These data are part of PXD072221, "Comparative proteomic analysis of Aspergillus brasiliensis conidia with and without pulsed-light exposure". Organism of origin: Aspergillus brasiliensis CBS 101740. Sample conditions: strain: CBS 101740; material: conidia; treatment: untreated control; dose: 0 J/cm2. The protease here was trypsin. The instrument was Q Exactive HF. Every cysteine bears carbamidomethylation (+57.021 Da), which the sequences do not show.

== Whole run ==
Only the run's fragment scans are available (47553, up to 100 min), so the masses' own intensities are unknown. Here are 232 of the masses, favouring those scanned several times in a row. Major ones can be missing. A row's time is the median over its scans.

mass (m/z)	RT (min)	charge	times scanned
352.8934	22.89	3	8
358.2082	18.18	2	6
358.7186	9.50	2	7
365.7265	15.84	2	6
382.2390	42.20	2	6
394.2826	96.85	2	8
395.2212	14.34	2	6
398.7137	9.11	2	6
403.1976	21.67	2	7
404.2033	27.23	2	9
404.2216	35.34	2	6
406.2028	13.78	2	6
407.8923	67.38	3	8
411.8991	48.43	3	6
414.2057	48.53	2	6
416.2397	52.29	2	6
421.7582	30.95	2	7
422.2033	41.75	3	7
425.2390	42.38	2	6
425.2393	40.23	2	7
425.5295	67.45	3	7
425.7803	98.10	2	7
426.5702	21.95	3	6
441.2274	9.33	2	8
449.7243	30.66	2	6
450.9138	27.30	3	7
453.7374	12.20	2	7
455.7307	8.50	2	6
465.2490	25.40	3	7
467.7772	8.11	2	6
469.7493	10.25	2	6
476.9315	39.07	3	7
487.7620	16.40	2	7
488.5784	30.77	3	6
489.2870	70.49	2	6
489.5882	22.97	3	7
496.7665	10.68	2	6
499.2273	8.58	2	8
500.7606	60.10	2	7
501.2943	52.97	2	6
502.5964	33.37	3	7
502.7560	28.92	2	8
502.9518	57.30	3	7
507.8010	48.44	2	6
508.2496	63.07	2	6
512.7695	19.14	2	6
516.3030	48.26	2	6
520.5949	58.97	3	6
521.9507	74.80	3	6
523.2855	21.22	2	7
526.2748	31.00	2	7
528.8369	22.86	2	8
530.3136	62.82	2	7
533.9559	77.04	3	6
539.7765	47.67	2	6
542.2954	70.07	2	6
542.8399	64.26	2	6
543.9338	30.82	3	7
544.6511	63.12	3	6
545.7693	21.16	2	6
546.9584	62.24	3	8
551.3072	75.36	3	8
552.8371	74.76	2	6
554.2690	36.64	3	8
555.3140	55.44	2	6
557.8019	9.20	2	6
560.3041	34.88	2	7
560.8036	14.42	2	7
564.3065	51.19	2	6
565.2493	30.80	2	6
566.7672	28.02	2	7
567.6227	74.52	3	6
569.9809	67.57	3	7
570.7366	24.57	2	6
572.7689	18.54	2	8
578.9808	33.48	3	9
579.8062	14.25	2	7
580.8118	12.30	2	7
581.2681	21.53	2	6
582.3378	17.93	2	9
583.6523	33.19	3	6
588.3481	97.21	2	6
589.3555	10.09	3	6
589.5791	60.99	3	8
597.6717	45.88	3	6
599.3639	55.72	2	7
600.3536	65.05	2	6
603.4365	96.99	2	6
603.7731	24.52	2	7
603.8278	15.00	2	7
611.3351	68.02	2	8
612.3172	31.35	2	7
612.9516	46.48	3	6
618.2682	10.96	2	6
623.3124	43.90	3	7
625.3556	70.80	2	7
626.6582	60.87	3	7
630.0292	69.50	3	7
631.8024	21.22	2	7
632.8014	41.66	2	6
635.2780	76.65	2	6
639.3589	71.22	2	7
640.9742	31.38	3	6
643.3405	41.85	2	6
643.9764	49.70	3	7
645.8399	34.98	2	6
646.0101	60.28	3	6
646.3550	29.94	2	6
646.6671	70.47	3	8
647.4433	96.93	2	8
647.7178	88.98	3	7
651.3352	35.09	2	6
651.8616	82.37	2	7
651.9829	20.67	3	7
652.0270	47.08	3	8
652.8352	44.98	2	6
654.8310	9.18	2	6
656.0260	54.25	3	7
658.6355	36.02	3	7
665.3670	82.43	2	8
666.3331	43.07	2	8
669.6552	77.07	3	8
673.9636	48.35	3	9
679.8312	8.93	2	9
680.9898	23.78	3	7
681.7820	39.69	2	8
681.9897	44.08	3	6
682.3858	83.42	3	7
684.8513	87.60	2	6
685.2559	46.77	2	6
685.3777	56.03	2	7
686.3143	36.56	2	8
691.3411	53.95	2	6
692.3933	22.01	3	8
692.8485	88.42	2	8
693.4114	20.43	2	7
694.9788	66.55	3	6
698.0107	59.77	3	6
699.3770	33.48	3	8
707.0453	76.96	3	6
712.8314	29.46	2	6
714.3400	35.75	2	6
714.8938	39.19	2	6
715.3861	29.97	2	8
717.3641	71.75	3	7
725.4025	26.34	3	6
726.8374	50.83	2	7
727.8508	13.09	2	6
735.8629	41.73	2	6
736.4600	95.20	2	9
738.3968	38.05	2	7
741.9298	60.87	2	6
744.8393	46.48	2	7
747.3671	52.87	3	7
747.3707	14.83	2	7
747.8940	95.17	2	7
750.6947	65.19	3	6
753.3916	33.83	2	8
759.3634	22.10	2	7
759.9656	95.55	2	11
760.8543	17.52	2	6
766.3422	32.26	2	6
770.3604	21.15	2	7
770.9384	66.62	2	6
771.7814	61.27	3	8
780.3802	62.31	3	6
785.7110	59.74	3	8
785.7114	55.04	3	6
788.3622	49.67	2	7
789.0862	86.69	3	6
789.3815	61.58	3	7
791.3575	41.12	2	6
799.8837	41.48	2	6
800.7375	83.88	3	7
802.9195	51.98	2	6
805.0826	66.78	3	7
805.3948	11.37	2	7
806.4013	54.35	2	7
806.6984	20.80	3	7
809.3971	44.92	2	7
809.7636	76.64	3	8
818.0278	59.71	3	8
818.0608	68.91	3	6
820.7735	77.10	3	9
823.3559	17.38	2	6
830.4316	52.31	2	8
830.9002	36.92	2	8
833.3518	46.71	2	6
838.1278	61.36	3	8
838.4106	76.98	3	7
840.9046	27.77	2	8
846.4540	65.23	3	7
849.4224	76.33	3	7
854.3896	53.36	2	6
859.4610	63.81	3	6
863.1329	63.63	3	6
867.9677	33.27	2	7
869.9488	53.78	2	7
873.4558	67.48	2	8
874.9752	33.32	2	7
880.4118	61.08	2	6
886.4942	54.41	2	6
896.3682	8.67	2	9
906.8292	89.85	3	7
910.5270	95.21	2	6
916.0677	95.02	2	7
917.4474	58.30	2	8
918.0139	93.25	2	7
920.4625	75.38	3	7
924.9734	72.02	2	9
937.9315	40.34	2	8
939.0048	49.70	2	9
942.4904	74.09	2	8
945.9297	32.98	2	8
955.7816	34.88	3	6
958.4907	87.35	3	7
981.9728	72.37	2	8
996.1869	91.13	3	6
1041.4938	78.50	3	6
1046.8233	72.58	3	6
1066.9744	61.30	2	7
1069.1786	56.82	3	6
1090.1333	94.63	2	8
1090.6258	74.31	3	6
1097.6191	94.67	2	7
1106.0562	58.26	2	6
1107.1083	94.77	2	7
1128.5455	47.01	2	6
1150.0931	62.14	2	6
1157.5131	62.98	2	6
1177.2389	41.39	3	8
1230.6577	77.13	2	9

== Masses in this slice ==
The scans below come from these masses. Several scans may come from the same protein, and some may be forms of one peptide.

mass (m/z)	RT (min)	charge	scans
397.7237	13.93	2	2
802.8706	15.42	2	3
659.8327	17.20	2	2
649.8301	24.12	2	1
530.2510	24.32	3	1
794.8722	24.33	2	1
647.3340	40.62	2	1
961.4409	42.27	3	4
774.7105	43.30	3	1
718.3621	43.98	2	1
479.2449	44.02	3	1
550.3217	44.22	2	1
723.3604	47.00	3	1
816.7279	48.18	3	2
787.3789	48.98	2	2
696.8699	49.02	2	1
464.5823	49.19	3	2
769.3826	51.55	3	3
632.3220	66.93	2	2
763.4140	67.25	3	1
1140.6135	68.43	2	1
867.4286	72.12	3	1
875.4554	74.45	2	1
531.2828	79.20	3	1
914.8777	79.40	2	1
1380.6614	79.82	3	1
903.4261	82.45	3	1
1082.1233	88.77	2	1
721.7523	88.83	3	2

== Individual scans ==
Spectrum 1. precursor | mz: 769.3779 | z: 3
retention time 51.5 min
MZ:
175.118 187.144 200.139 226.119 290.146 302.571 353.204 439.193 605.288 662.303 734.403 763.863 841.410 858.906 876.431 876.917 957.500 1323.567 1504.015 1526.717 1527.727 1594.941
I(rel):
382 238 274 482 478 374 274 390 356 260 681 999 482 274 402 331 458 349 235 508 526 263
Fragment ions:
175.12: y1
290.15: y2
605.29: y5
841.41: y7
1526.72: y13
763.86: y13++
876.43: y15++
439.19: b5-NH3
200.14: a2
226.12: int(PQ)
1527.73: y13 13C
Sequence: QVGNGVPQPTNEMIHVSIDDR (strong, 90%)
Protein: T6SS Phospholipase effector Tle1-like catalytic domain-containing protein (ASPBRDRAFT_167625, A0A1L9V2E8)

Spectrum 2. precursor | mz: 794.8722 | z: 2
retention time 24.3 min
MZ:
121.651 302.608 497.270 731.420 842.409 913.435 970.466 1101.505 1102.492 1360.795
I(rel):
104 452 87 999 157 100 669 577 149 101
Fragment ions:
842.41: y7
913.44: y8
970.47: y9
1101.51: y10
Sequence: ASDTLMGATSQDVHR (strong, 90%)
Protein: Uncharacterized protein (ASPBRDRAFT_452865, A0A1L9US92)

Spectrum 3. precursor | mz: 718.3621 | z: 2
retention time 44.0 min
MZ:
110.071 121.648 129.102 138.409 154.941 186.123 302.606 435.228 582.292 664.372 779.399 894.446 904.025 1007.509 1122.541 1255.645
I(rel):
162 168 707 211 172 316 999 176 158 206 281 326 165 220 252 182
Fragment ions:
664.37: y5
779.40: y6
1007.51: y8
1122.54: y9
186.12: b2
Sequence: GKQDLDDFLQTR (very strong, 99%)
Protein: Amidase domain-containing protein (ASPBRDRAFT_138510, A0A1L9U3M9)

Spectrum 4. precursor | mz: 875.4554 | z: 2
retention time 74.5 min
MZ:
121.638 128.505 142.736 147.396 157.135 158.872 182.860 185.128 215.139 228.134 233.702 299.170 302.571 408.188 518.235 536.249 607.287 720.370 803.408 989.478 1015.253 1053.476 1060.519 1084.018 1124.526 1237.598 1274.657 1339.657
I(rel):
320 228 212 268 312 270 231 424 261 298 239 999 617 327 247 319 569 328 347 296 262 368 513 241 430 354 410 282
Fragment ions:
408.19: y3
536.25: y4
607.29: y5
720.37: y6
1053.48: y8
1124.53: y9
1237.60: y10
185.13: b2
299.17: b3
518.24: y4-H2O
803.41: y7-CH4SO
1060.52: y9-CH4SO
1274.66: y11-CH4SO
157.14: a2
215.14: int(IT)
228.13: int(NI)
Sequence: LANITLAWM(+15.99)IAQCTK (very strong, 99%)
Protein: T6SS Phospholipase effector Tle1-like catalytic domain-containing protein (ASPBRDRAFT_167625, A0A1L9V2E8)

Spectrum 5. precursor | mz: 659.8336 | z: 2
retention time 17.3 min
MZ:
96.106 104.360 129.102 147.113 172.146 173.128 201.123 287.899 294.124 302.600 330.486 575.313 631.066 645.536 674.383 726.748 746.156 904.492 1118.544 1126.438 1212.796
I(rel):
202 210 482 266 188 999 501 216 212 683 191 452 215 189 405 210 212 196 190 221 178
Fragment ions:
147.11: y1
575.31: y6
674.38: y7
1118.54: y11
201.12: b2
129.10: y1-H2O
173.13: a2
Sequence: SLSDNQVAAQASK (strong, 90%)
Protein: Structural maintenance of chromosomes protein (ASPBRDRAFT_51932, A0A1L9UXG0)

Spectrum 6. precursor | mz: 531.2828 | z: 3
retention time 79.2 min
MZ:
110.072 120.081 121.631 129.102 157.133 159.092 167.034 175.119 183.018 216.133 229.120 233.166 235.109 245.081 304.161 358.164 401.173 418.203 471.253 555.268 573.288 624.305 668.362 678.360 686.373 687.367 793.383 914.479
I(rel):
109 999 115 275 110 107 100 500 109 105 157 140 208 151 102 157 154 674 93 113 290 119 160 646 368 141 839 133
Fragment ions:
175.12: y1
304.16: y2
418.20: y3
678.36: y5
793.38: y6
216.13: b2
573.29: b5
686.37: b6
914.48: b8
401.17: y3-NH3
555.27: b5-H2O
668.36: b6-H2O
229.12: int(ID)
358.16: int(IDE)
120.08: Imm-F
Sequence: SKIDELLDFINER (very strong, 99%)
Protein: Structural maintenance of chromosomes protein (ASPBRDRAFT_51932, A0A1L9UXG0)

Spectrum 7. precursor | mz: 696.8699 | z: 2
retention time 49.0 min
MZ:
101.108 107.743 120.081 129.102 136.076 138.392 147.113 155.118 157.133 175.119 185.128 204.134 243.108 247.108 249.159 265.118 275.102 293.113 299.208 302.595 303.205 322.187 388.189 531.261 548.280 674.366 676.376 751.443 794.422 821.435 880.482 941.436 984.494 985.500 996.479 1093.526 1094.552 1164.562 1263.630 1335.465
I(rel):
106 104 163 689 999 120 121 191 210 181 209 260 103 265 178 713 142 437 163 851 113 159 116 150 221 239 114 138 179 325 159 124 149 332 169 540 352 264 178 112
Fragment ions:
175.12: y1
322.19: y2
548.28: y4
794.42: y6
996.48: y8
1093.53: y9
1164.56: y10
1263.63: y11
299.21: b3
531.26: y4-NH3
101.11: a1
120.08: Imm-F
Sequence: KVAPSDFVPEFR as its M+1 isotope (very strong, 99%)
Protein: Uncharacterized protein (ASPBRDRAFT_452865, A0A1L9US92)

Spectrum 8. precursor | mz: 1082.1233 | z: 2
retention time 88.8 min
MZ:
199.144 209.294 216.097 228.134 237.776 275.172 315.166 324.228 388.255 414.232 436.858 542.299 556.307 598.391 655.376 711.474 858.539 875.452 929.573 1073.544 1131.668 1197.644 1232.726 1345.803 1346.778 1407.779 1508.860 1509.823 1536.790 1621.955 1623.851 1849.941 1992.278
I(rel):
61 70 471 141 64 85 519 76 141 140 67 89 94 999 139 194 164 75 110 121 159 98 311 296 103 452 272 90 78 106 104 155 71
Fragment ions:
275.17: y2
388.26: y3
598.39: y5
711.47: y6
858.54: y7
929.57: y8
1131.67: y10
1232.73: y11
1345.80: y12
1508.86: y13
1621.96: y14
216.10: b2
315.17: b3
414.23: b4
542.30: b5
655.38: b6
199.14: int(VV)
228.13: int(VQ)
324.23: int(LPL)
Sequence: TNVVQLYLTTTAFLPLLQK (very strong, 99%)
Protein: Uncharacterized protein (ASPBRDRAFT_137436, A0A1L9U4Y3)

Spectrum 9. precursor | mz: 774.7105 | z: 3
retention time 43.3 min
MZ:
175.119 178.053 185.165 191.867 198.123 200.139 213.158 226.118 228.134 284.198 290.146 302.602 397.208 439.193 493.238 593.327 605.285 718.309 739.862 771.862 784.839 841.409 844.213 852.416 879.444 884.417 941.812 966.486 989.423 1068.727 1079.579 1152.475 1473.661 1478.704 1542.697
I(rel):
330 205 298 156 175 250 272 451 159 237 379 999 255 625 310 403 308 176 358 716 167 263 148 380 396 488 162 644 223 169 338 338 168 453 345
Relative to scan 1, the neutral mass is about 16.00 Da heavier. Shared peaks include scan 1's y1, y2, y5 and y7. Moved by the same mass, divided by the ion's charge: that scan's y13 to 1542.70, y13++ to 771.86, y15++ to 884.42.
Fragment ions:
175.12: y1
290.15: y2
605.29: y5
841.41: y7
1542.70: y13
771.86: y13++
884.42: y15++
228.13: b2
739.86: y13-CH4SO++
852.42: y15-CH4SO++
439.19: b5-NH3
200.14: a2
Sequence: QVGNGVPQPTNEM(+15.99)IHVSIDDR (strong, 90%)
Protein: T6SS Phospholipase effector Tle1-like catalytic domain-containing protein (ASPBRDRAFT_167625, A0A1L9V2E8)

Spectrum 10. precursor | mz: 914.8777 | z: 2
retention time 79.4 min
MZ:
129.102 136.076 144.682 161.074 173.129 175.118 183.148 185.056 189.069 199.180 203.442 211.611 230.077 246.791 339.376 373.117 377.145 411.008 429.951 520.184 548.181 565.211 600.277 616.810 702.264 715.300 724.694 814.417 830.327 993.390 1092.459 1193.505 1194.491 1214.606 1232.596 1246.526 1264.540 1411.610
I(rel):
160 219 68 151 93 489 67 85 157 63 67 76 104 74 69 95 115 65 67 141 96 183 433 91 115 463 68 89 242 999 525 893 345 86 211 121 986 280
Fragment ions:
175.12: y1
600.28: y4
715.30: y5
830.33: y6
993.39: y7
1092.46: y8
1193.51: y9
1264.54: y10
1411.61: y11
189.07: b2
565.21: b5
1246.53: y10-H2O
548.18: b5-NH3
161.07: a2
230.08: int(DN)
377.15: int(DNF)
136.08: Imm-Y
Sequence: GMDNFATVYDDFYDR (very strong, 99%)
Protein: T6SS Phospholipase effector Tle1-like catalytic domain-containing protein (ASPBRDRAFT_167625, A0A1L9V2E8)

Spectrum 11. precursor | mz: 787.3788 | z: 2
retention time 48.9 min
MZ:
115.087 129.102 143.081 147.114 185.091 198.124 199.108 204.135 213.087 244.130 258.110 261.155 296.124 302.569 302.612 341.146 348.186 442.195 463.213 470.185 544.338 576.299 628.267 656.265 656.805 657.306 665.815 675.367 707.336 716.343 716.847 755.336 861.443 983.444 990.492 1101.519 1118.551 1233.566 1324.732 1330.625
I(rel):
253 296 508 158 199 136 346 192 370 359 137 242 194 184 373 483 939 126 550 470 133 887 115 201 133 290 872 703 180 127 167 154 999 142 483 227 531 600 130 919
Fragment ions:
147.11: y1
204.14: y2
261.16: y3
348.19: y4
463.21: y5
576.30: y6
675.37: y7
861.44: y8
990.49: y9
1118.55: y10
1233.57: y11
1330.63: y12
665.82: y12++
716.34: y13++
143.08: b2
244.13: b3
129.10: y1-H2O
1101.52: y10-NH3
656.81: y12-H2O++
657.31: y12-NH3++
707.34: y13-H2O++
115.09: a2
185.09: int(PN(+0.98)-CO)
199.11: int(TP)
213.09: int(PN(+0.98))
258.11: int(QE)
341.15: int(PN(+0.98)Q)
442.20: int(TPN(+0.98)Q)
470.19: int(PN(+0.98)QE)
656.27: int(PN(+0.98)QEW)
755.34: int(PN(+0.98)QEWV)
716.85: y13++ 13C
Sequence: AATPN(+0.98)QEWVLDSGGK (strong, 95%)
Protein: T6SS Phospholipase effector Tle1-like catalytic domain-containing protein (ASPBRDRAFT_167625, A0A1L9V2E8)

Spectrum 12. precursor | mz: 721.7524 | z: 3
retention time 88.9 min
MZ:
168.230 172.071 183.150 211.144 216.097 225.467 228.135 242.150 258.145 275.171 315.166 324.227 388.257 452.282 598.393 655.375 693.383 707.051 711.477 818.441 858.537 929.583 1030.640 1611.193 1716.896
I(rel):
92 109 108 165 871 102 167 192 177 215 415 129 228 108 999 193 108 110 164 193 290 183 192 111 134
Same neutral mass as scan 8, in a different charge state and at about the same time. Recurring here: that scan's b3, b6, y2, y3, y5, y6, y7 and y8.
Fragment ions:
275.17: y2
388.26: y3
598.39: y5
711.48: y6
858.54: y7
929.58: y8
1030.64: y9
216.10: b2
315.17: b3
655.38: b6
818.44: b7
258.15: y2-NH3
183.15: int(LP-CO)
211.14: int(LP)
228.14: int(VQ)
242.15: int(QL)
324.23: int(LPL)
Sequence: TNVVQLYLTTTAFLPLLQK (very strong, 99%)
Protein: Uncharacterized protein (ASPBRDRAFT_137436, A0A1L9U4Y3)

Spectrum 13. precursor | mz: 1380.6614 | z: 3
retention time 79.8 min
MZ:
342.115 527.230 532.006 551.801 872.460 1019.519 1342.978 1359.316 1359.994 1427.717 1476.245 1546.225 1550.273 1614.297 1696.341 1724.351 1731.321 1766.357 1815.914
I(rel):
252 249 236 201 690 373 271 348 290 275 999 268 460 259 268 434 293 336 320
Fragment ions: none made
Sequence: unidentified

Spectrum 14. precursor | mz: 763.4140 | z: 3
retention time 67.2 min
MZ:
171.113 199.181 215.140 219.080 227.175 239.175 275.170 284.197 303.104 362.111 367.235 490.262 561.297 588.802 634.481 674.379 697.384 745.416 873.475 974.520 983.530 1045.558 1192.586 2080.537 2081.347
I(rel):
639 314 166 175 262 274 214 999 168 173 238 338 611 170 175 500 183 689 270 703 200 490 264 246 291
Fragment ions:
275.17: y3
490.26: y5
561.30: y6
674.38: y7
745.42: y8
873.48: y9
974.52: y10
1045.56: y11
1192.59: y12
171.11: b2
284.20: b3
199.18: int(LI-CO)
215.14: int(IT)
219.08: int(M(+15.99)A)
227.18: int(LI)
Sequence: VALITGGGSGIGLM(+15.99)ATQALATNGAK (strong, 90%)
Protein: Uncharacterized protein (ASPBRDRAFT_137436, A0A1L9U4Y3)

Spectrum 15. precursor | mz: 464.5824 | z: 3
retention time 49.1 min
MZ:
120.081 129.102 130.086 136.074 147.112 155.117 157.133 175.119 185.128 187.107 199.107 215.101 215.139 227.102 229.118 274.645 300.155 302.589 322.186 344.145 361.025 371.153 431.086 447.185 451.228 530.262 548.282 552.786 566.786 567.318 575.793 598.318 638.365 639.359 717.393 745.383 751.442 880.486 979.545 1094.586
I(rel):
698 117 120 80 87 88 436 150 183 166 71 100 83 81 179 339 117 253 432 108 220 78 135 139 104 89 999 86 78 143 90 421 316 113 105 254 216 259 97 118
Fragment ions:
175.12: y1
322.19: y2
451.23: y3
548.28: y4
274.65: y4++
598.32: b6
745.38: b7
717.39: a7
199.11: int(PE-CO)
227.10: int(PE)
371.15: int(APSD)
447.19: int(PSDF)
120.08: Imm-F
Sequence: KVAPSDFVPEFR (very strong, 99%)
Protein: Uncharacterized protein (ASPBRDRAFT_452865, A0A1L9US92)

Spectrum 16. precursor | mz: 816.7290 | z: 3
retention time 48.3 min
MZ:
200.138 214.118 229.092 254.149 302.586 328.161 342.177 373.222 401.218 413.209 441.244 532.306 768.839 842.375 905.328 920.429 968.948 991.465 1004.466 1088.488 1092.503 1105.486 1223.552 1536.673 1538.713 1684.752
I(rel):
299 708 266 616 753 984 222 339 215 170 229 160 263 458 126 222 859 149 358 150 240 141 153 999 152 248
Fragment ions:
532.31: y4
920.43: y8
991.47: y9
1092.50: y10
1223.55: y11
1536.67: y14
768.84: y14++
842.38: y15++
968.95: y18++
1004.47: y19++
214.12: b2
328.16: b3
441.24: b4
229.09: int(NN)
254.15: int(PGV)
342.18: int(NNI)
401.22: int(PGVF)
Sequence: VNNIAPGVFPSEMTAGESDEKQK (very strong, 99%)
Protein: Uncharacterized protein (ASPBRDRAFT_137436, A0A1L9U4Y3)

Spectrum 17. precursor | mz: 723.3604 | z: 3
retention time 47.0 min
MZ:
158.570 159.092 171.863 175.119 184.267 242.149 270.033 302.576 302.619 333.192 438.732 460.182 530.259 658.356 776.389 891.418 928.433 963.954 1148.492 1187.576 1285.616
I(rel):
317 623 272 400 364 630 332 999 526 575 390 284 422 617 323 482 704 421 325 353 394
Fragment ions:
333.19: y2
776.39: y7
891.42: y8
530.26: y10++
1285.62: y12
928.43: y17++
963.95: y18++
242.15: b3
159.09: Imm-W
Sequence: GALAAEDRVPEPADTAAAEWK (strong, 90%)
Protein: Uncharacterized protein (ASPBRDRAFT_452865, A0A1L9US92)

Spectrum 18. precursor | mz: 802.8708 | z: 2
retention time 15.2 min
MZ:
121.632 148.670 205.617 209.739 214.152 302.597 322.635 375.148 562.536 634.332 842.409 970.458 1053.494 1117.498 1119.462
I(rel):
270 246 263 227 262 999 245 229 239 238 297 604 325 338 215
Against scan 2, this peptide measures about 16.00 Da heavier. The peaks in common include scan 2's y7 and y9. Moved by the same mass: scan 2's y10 to 1117.50.
Fragment ions:
842.41: y7
970.46: y9
1117.50: y10
375.15: b4
Sequence: ASDTLM(+15.99)GATSQDVHR (strong, 90%)
Protein: Uncharacterized protein (ASPBRDRAFT_452865, A0A1L9US92)

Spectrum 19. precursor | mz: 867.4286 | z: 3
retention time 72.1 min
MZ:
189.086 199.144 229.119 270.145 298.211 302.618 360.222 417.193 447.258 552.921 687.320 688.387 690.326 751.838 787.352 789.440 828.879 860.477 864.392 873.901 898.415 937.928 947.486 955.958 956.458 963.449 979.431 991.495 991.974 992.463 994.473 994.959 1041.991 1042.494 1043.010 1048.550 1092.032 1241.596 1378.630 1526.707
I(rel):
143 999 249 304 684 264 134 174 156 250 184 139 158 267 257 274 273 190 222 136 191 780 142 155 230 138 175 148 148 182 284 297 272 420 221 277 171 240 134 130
Fragment ions:
1241.60: y11
1378.63: y12
955.96: y17++
991.50: y18++
1041.99: y19++
189.09: b2
417.19: b4
270.15: b3-H2O
956.46: y17++ 13C
1042.49: y19++ 13C
Sequence: TSVEVTAGQSLFHYVVDTDETATK as its M+2 isotope (moderate, 80%) or TSVEVTAGQ(+0.98)SLFHYVVDTDETATK as its M+1 isotope (very weak, 10%)
The 1 Da shift has two readings: isotope or deamidation.
Protein: Structural maintenance of chromosomes protein (ASPBRDRAFT_51932, A0A1L9UXG0)

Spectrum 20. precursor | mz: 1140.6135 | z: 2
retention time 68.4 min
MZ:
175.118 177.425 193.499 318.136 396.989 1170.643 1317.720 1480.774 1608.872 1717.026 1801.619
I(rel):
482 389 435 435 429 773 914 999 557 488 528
Fragment ions:
175.12: y1
1170.64: y13
1317.72: y14
1480.77: y15
1608.87: y16
Sequence: GVGTGLADKYFGGVAGIGISANVR as its M+1 isotope (weak, 60%)
Protein: T6SS Phospholipase effector Tle1-like catalytic domain-containing protein (ASPBRDRAFT_167625, A0A1L9V2E8), if the peptide is right

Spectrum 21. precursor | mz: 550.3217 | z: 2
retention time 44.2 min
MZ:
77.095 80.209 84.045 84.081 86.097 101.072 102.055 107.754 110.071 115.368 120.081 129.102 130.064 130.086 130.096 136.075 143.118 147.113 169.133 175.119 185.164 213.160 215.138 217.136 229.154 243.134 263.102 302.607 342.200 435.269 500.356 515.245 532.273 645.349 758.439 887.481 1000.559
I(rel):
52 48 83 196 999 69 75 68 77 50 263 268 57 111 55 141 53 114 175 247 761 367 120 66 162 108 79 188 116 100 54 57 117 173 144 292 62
Fragment ions:
147.11: y1
532.27: y4
645.35: y5
758.44: y6
887.48: y7
1000.56: y8
213.16: b2
342.20: b3
129.10: y1-H2O
130.09: y1-NH3
515.25: y4-NH3
185.16: a2
215.14: int(LE-CO)
243.13: int(LE)
84.05: Imm-E-H2O
84.08: Imm-K-NH3
86.10: Imm-L/I
101.07: Imm-Q
102.06: Imm-E
Sequence: VLEILQQEK (very strong, 99%)
Protein: Structural maintenance of chromosomes protein (ASPBRDRAFT_51932, A0A1L9UXG0)

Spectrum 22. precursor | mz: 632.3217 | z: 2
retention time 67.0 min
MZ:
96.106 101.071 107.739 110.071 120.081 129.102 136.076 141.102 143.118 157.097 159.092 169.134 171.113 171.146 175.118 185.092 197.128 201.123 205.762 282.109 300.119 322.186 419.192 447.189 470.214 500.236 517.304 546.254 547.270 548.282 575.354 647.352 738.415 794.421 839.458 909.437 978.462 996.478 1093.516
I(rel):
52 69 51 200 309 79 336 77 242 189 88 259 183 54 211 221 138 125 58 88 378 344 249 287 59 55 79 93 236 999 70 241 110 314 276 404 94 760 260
Against scan 15, the neutral mass is about 128.10 Da lighter. The peaks in common include scan 15's y1, y2 and y4.
Fragment ions:
175.12: y1
322.19: y2
548.28: y4
647.35: y5
794.42: y6
909.44: y7
996.48: y8
1093.52: y9
547.27: y9++
171.11: b2
978.46: y8-H2O
143.12: a2
157.10: int(PS-CO)
169.13: int(VP-CO)
185.09: int(PS)
197.13: int(VP)
282.11: int(PSD-H2O)
300.12: int(PSD)
447.19: int(PSDF)
546.25: int(PSDFV)
120.08: Imm-F
Sequence: VAPSDFVPEFR (very strong, 99%)
Protein: Uncharacterized protein (ASPBRDRAFT_452865, A0A1L9US92)

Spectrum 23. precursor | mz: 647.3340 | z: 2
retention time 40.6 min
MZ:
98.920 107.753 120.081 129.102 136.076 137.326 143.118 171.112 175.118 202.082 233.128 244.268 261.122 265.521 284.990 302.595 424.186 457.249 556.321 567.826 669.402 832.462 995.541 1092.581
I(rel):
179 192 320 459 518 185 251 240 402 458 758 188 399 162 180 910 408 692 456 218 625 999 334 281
Fragment ions:
175.12: y1
457.25: y4
556.32: y5
669.40: y6
832.46: y7
1092.58: y9
202.08: b2
233.13: int(PY-CO)
261.12: int(PY)
424.19: int(PYY)
136.08: Imm-Y
Sequence: SNPYYIVPQGR (very strong, 99%)
Protein: Structural maintenance of chromosomes protein (ASPBRDRAFT_51932, A0A1L9UXG0)

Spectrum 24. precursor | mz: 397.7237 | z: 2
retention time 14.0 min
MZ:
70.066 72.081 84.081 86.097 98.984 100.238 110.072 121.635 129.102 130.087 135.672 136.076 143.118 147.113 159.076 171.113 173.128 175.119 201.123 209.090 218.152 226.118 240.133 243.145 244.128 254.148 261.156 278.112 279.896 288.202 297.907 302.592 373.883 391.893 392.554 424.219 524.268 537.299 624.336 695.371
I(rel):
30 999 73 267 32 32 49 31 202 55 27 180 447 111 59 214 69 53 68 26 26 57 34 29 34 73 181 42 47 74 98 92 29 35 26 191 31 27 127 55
Fragment ions:
147.11: y1
261.16: y2
424.22: y3
537.30: y4
624.34: y5
695.37: y6
171.11: b2
129.10: y1-H2O
130.09: y1-NH3
243.15: y2-H2O
244.13: y2-NH3
240.13: b3-H2O
143.12: a2
159.08: int(AS)
173.13: int(SL-CO)
201.12: int(SL)
278.11: int(YN)
72.08: Imm-V
84.08: Imm-K-NH3
86.10: Imm-L/I
136.08: Imm-Y
Sequence: VASLYNK (very strong, 99%)
Protein: Uncharacterized protein (ASPBRDRAFT_137436, A0A1L9U4Y3)

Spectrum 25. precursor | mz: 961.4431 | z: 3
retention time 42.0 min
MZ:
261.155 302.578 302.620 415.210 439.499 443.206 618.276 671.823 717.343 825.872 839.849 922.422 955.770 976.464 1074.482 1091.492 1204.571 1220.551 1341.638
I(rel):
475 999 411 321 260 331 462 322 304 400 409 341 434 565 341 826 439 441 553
Fragment ions: none made
Sequence: unidentified

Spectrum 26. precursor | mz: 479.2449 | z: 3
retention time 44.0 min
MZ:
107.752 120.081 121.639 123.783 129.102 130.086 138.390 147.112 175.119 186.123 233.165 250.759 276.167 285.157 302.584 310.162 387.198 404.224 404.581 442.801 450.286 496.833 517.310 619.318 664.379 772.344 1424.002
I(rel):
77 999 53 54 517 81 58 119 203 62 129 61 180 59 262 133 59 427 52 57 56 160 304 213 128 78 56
Fragment ions:
175.12: y1
276.17: y2
404.22: y3
517.31: y4
664.38: y5
186.12: b2
772.34: b7
387.20: y3-NH3
120.08: Imm-F
Sequence: GKQDLDDFLQTR (very strong, 99%)
Protein: Amidase domain-containing protein (ASPBRDRAFT_138510, A0A1L9U3M9)

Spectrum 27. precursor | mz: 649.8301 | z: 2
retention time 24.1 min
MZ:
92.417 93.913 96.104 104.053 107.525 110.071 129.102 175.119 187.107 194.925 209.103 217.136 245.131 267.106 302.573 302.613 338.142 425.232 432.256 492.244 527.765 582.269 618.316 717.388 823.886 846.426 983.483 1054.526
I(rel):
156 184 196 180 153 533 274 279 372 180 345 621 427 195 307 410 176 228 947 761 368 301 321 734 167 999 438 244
Fragment ions:
175.12: y1
432.26: y4
618.32: y6
717.39: y7
846.43: y8
983.48: y9
492.24: y9++
1054.53: y10
527.77: y10++
245.13: b2
582.27: b5
217.14: a2
209.10: int(AH)
267.11: int(HE)
104.05: Imm-M
110.07: Imm-H
Sequence: MLAHEVADSGLR (very strong, 99%)
Protein: Uncharacterized protein (ASPBRDRAFT_137436, A0A1L9U4Y3)

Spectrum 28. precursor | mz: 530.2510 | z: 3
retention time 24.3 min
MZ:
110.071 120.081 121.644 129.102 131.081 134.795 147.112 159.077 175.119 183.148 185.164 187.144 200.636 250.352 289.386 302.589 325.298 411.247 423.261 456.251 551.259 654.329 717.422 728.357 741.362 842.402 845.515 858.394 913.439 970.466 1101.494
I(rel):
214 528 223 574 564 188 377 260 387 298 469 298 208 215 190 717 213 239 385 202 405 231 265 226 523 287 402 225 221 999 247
The same neutral mass as scan 2, at another charge and at about the same time. The peaks in common include scan 2's y7, y8, y9 and y10.
Fragment ions:
175.12: y1
411.25: y3
654.33: y5
741.36: y6
842.40: y7
913.44: y8
970.47: y9
1101.49: y10
551.26: y10++
159.08: b2
131.08: a2
110.07: Imm-H
Sequence: ASDTLMGATSQDVHR (very strong, 99%)
Protein: Uncharacterized protein (ASPBRDRAFT_452865, A0A1L9US92)

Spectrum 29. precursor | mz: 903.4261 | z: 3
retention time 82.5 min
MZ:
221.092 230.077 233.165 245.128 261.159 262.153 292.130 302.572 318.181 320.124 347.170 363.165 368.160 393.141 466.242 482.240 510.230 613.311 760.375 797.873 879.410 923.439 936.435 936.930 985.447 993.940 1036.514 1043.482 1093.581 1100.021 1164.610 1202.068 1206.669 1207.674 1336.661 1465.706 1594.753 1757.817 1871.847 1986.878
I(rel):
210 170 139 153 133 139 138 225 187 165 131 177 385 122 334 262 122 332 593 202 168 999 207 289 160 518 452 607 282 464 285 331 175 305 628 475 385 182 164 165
Fragment ions:
262.15: y2
466.24: y4
613.31: y5
760.38: y6
923.44: y7
1036.51: y8
1164.61: y9
1336.66: y11
1465.71: y12
1594.75: y13
797.87: y13++
1757.82: y14
879.41: y14++
1871.85: y15
936.44: y15++
1986.88: y16
993.94: y16++
1043.48: y17++
1100.02: y18++
1202.07: y20++
363.17: b4
510.23: b5
245.13: y2-NH3
985.45: y16-NH3++
482.24: a5
221.09: int(YG)
230.08: int(DN)
233.17: int(FL-CO)
261.16: int(FL)
292.13: int(AYG)
318.18: int(GFL)
368.16: int(YGF)
393.14: int(DNY)
936.93: y15++ 13C
Sequence: AAYGFLVDNYEEGDKIYFFGFSR (very strong, 99%)
Protein: T6SS Phospholipase effector Tle1-like catalytic domain-containing protein (ASPBRDRAFT_167625, A0A1L9V2E8)

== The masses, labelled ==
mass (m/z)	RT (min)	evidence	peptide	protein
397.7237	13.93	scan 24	VASLYNK	Uncharacterized protein (A0A1L9U4Y3)
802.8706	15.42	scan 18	ASDTLM(+15.99)GATSQDVHR	Uncharacterized protein (A0A1L9US92)
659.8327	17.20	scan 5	SLSDNQVAAQASK	Structural maintenance of chromosomes protein (A0A1L9UXG0)
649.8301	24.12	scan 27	MLAHEVADSGLR	Uncharacterized protein (A0A1L9U4Y3)
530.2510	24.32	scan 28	ASDTLMGATSQDVHR	Uncharacterized protein (A0A1L9US92)
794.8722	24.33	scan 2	ASDTLMGATSQDVHR	Uncharacterized protein (A0A1L9US92)
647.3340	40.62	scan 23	SNPYYIVPQGR	Structural maintenance of chromosomes protein (A0A1L9UXG0)
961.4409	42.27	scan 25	no label	-
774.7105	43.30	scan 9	QVGNGVPQPTNEM(+15.99)IHVSIDDR	T6SS Phospholipase effector Tle1-like catalytic domain-containing protein (A0A1L9V2E8)
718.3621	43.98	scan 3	GKQDLDDFLQTR	Amidase domain-containing protein (A0A1L9U3M9)
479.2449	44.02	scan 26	GKQDLDDFLQTR	Amidase domain-containing protein (A0A1L9U3M9)
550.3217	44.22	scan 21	VLEILQQEK	Structural maintenance of chromosomes protein (A0A1L9UXG0)
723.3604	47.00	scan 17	GALAAEDRVPEPADTAAAEWK	Uncharacterized protein (A0A1L9US92)
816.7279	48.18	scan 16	VNNIAPGVFPSEMTAGESDEKQK	Uncharacterized protein (A0A1L9U4Y3)
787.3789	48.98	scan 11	AATPN(+0.98)QEWVLDSGGK	T6SS Phospholipase effector Tle1-like catalytic domain-containing protein (A0A1L9V2E8)
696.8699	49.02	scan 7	KVAPSDFVPEFR as its M+1 isotope	Uncharacterized protein (A0A1L9US92)
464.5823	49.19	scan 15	KVAPSDFVPEFR	Uncharacterized protein (A0A1L9US92)
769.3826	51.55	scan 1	QVGNGVPQPTNEMIHVSIDDR	T6SS Phospholipase effector Tle1-like catalytic domain-containing protein (A0A1L9V2E8)
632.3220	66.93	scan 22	VAPSDFVPEFR	Uncharacterized protein (A0A1L9US92)
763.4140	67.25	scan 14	VALITGGGSGIGLM(+15.99)ATQALATNGAK	Uncharacterized protein (A0A1L9U4Y3)
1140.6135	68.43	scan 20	GVGTGLADKYFGGVAGIGISANVR as its M+1 isotope (uncertain)	T6SS Phospholipase effector Tle1-like catalytic domain-containing protein (A0A1L9V2E8), if the peptide is right
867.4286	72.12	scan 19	TSVEVTAGQSLFHYVVDTDETATK as its M+2 isotope (uncertain)	Structural maintenance of chromosomes protein (A0A1L9UXG0)
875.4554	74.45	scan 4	LANITLAWM(+15.99)IAQCTK	T6SS Phospholipase effector Tle1-like catalytic domain-containing protein (A0A1L9V2E8)
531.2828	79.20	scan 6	SKIDELLDFINER	Structural maintenance of chromosomes protein (A0A1L9UXG0)
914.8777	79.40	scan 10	GMDNFATVYDDFYDR	T6SS Phospholipase effector Tle1-like catalytic domain-containing protein (A0A1L9V2E8)
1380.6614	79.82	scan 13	no label	-
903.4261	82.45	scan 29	AAYGFLVDNYEEGDKIYFFGFSR	T6SS Phospholipase effector Tle1-like catalytic domain-containing protein (A0A1L9V2E8)
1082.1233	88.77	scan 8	TNVVQLYLTTTAFLPLLQK	Uncharacterized protein (A0A1L9U4Y3)
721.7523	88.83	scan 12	TNVVQLYLTTTAFLPLLQK	Uncharacterized protein (A0A1L9U4Y3)

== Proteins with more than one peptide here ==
- Scans 1, 4, 9, 10, 11 and 29: 5 peptides of T6SS Phospholipase effector Tle1-like catalytic domain-containing protein (ASPBRDRAFT_167625, A0A1L9V2E8). These scans cover residues 83-105, 127-141, 257-271, 331-351 and 372-386 of its 412 residues. Scan 20 may belong here too.
- Scans 2, 7, 15, 17, 18, 22 and 28: 4 peptides of Uncharacterized protein (ASPBRDRAFT_452865, A0A1L9US92). These scans cover residues 38-49, 94-108 and 172-192 of its 205 residues.
- Scans 5, 6, 19, 21 and 23: 5 peptides of Structural maintenance of chromosomes protein (ASPBRDRAFT_51932, A0A1L9UXG0). These scans cover residues 133-143, 187-199, 311-323 and 540-572 of its 1199 residues.
- Scans 8, 12, 14, 16, 24 and 27: 5 peptides of Uncharacterized protein (ASPBRDRAFT_137436, A0A1L9U4Y3). These scans cover residues 21-45, 59-65, 142-160, 204-215 and 218-240 of its 294 residues.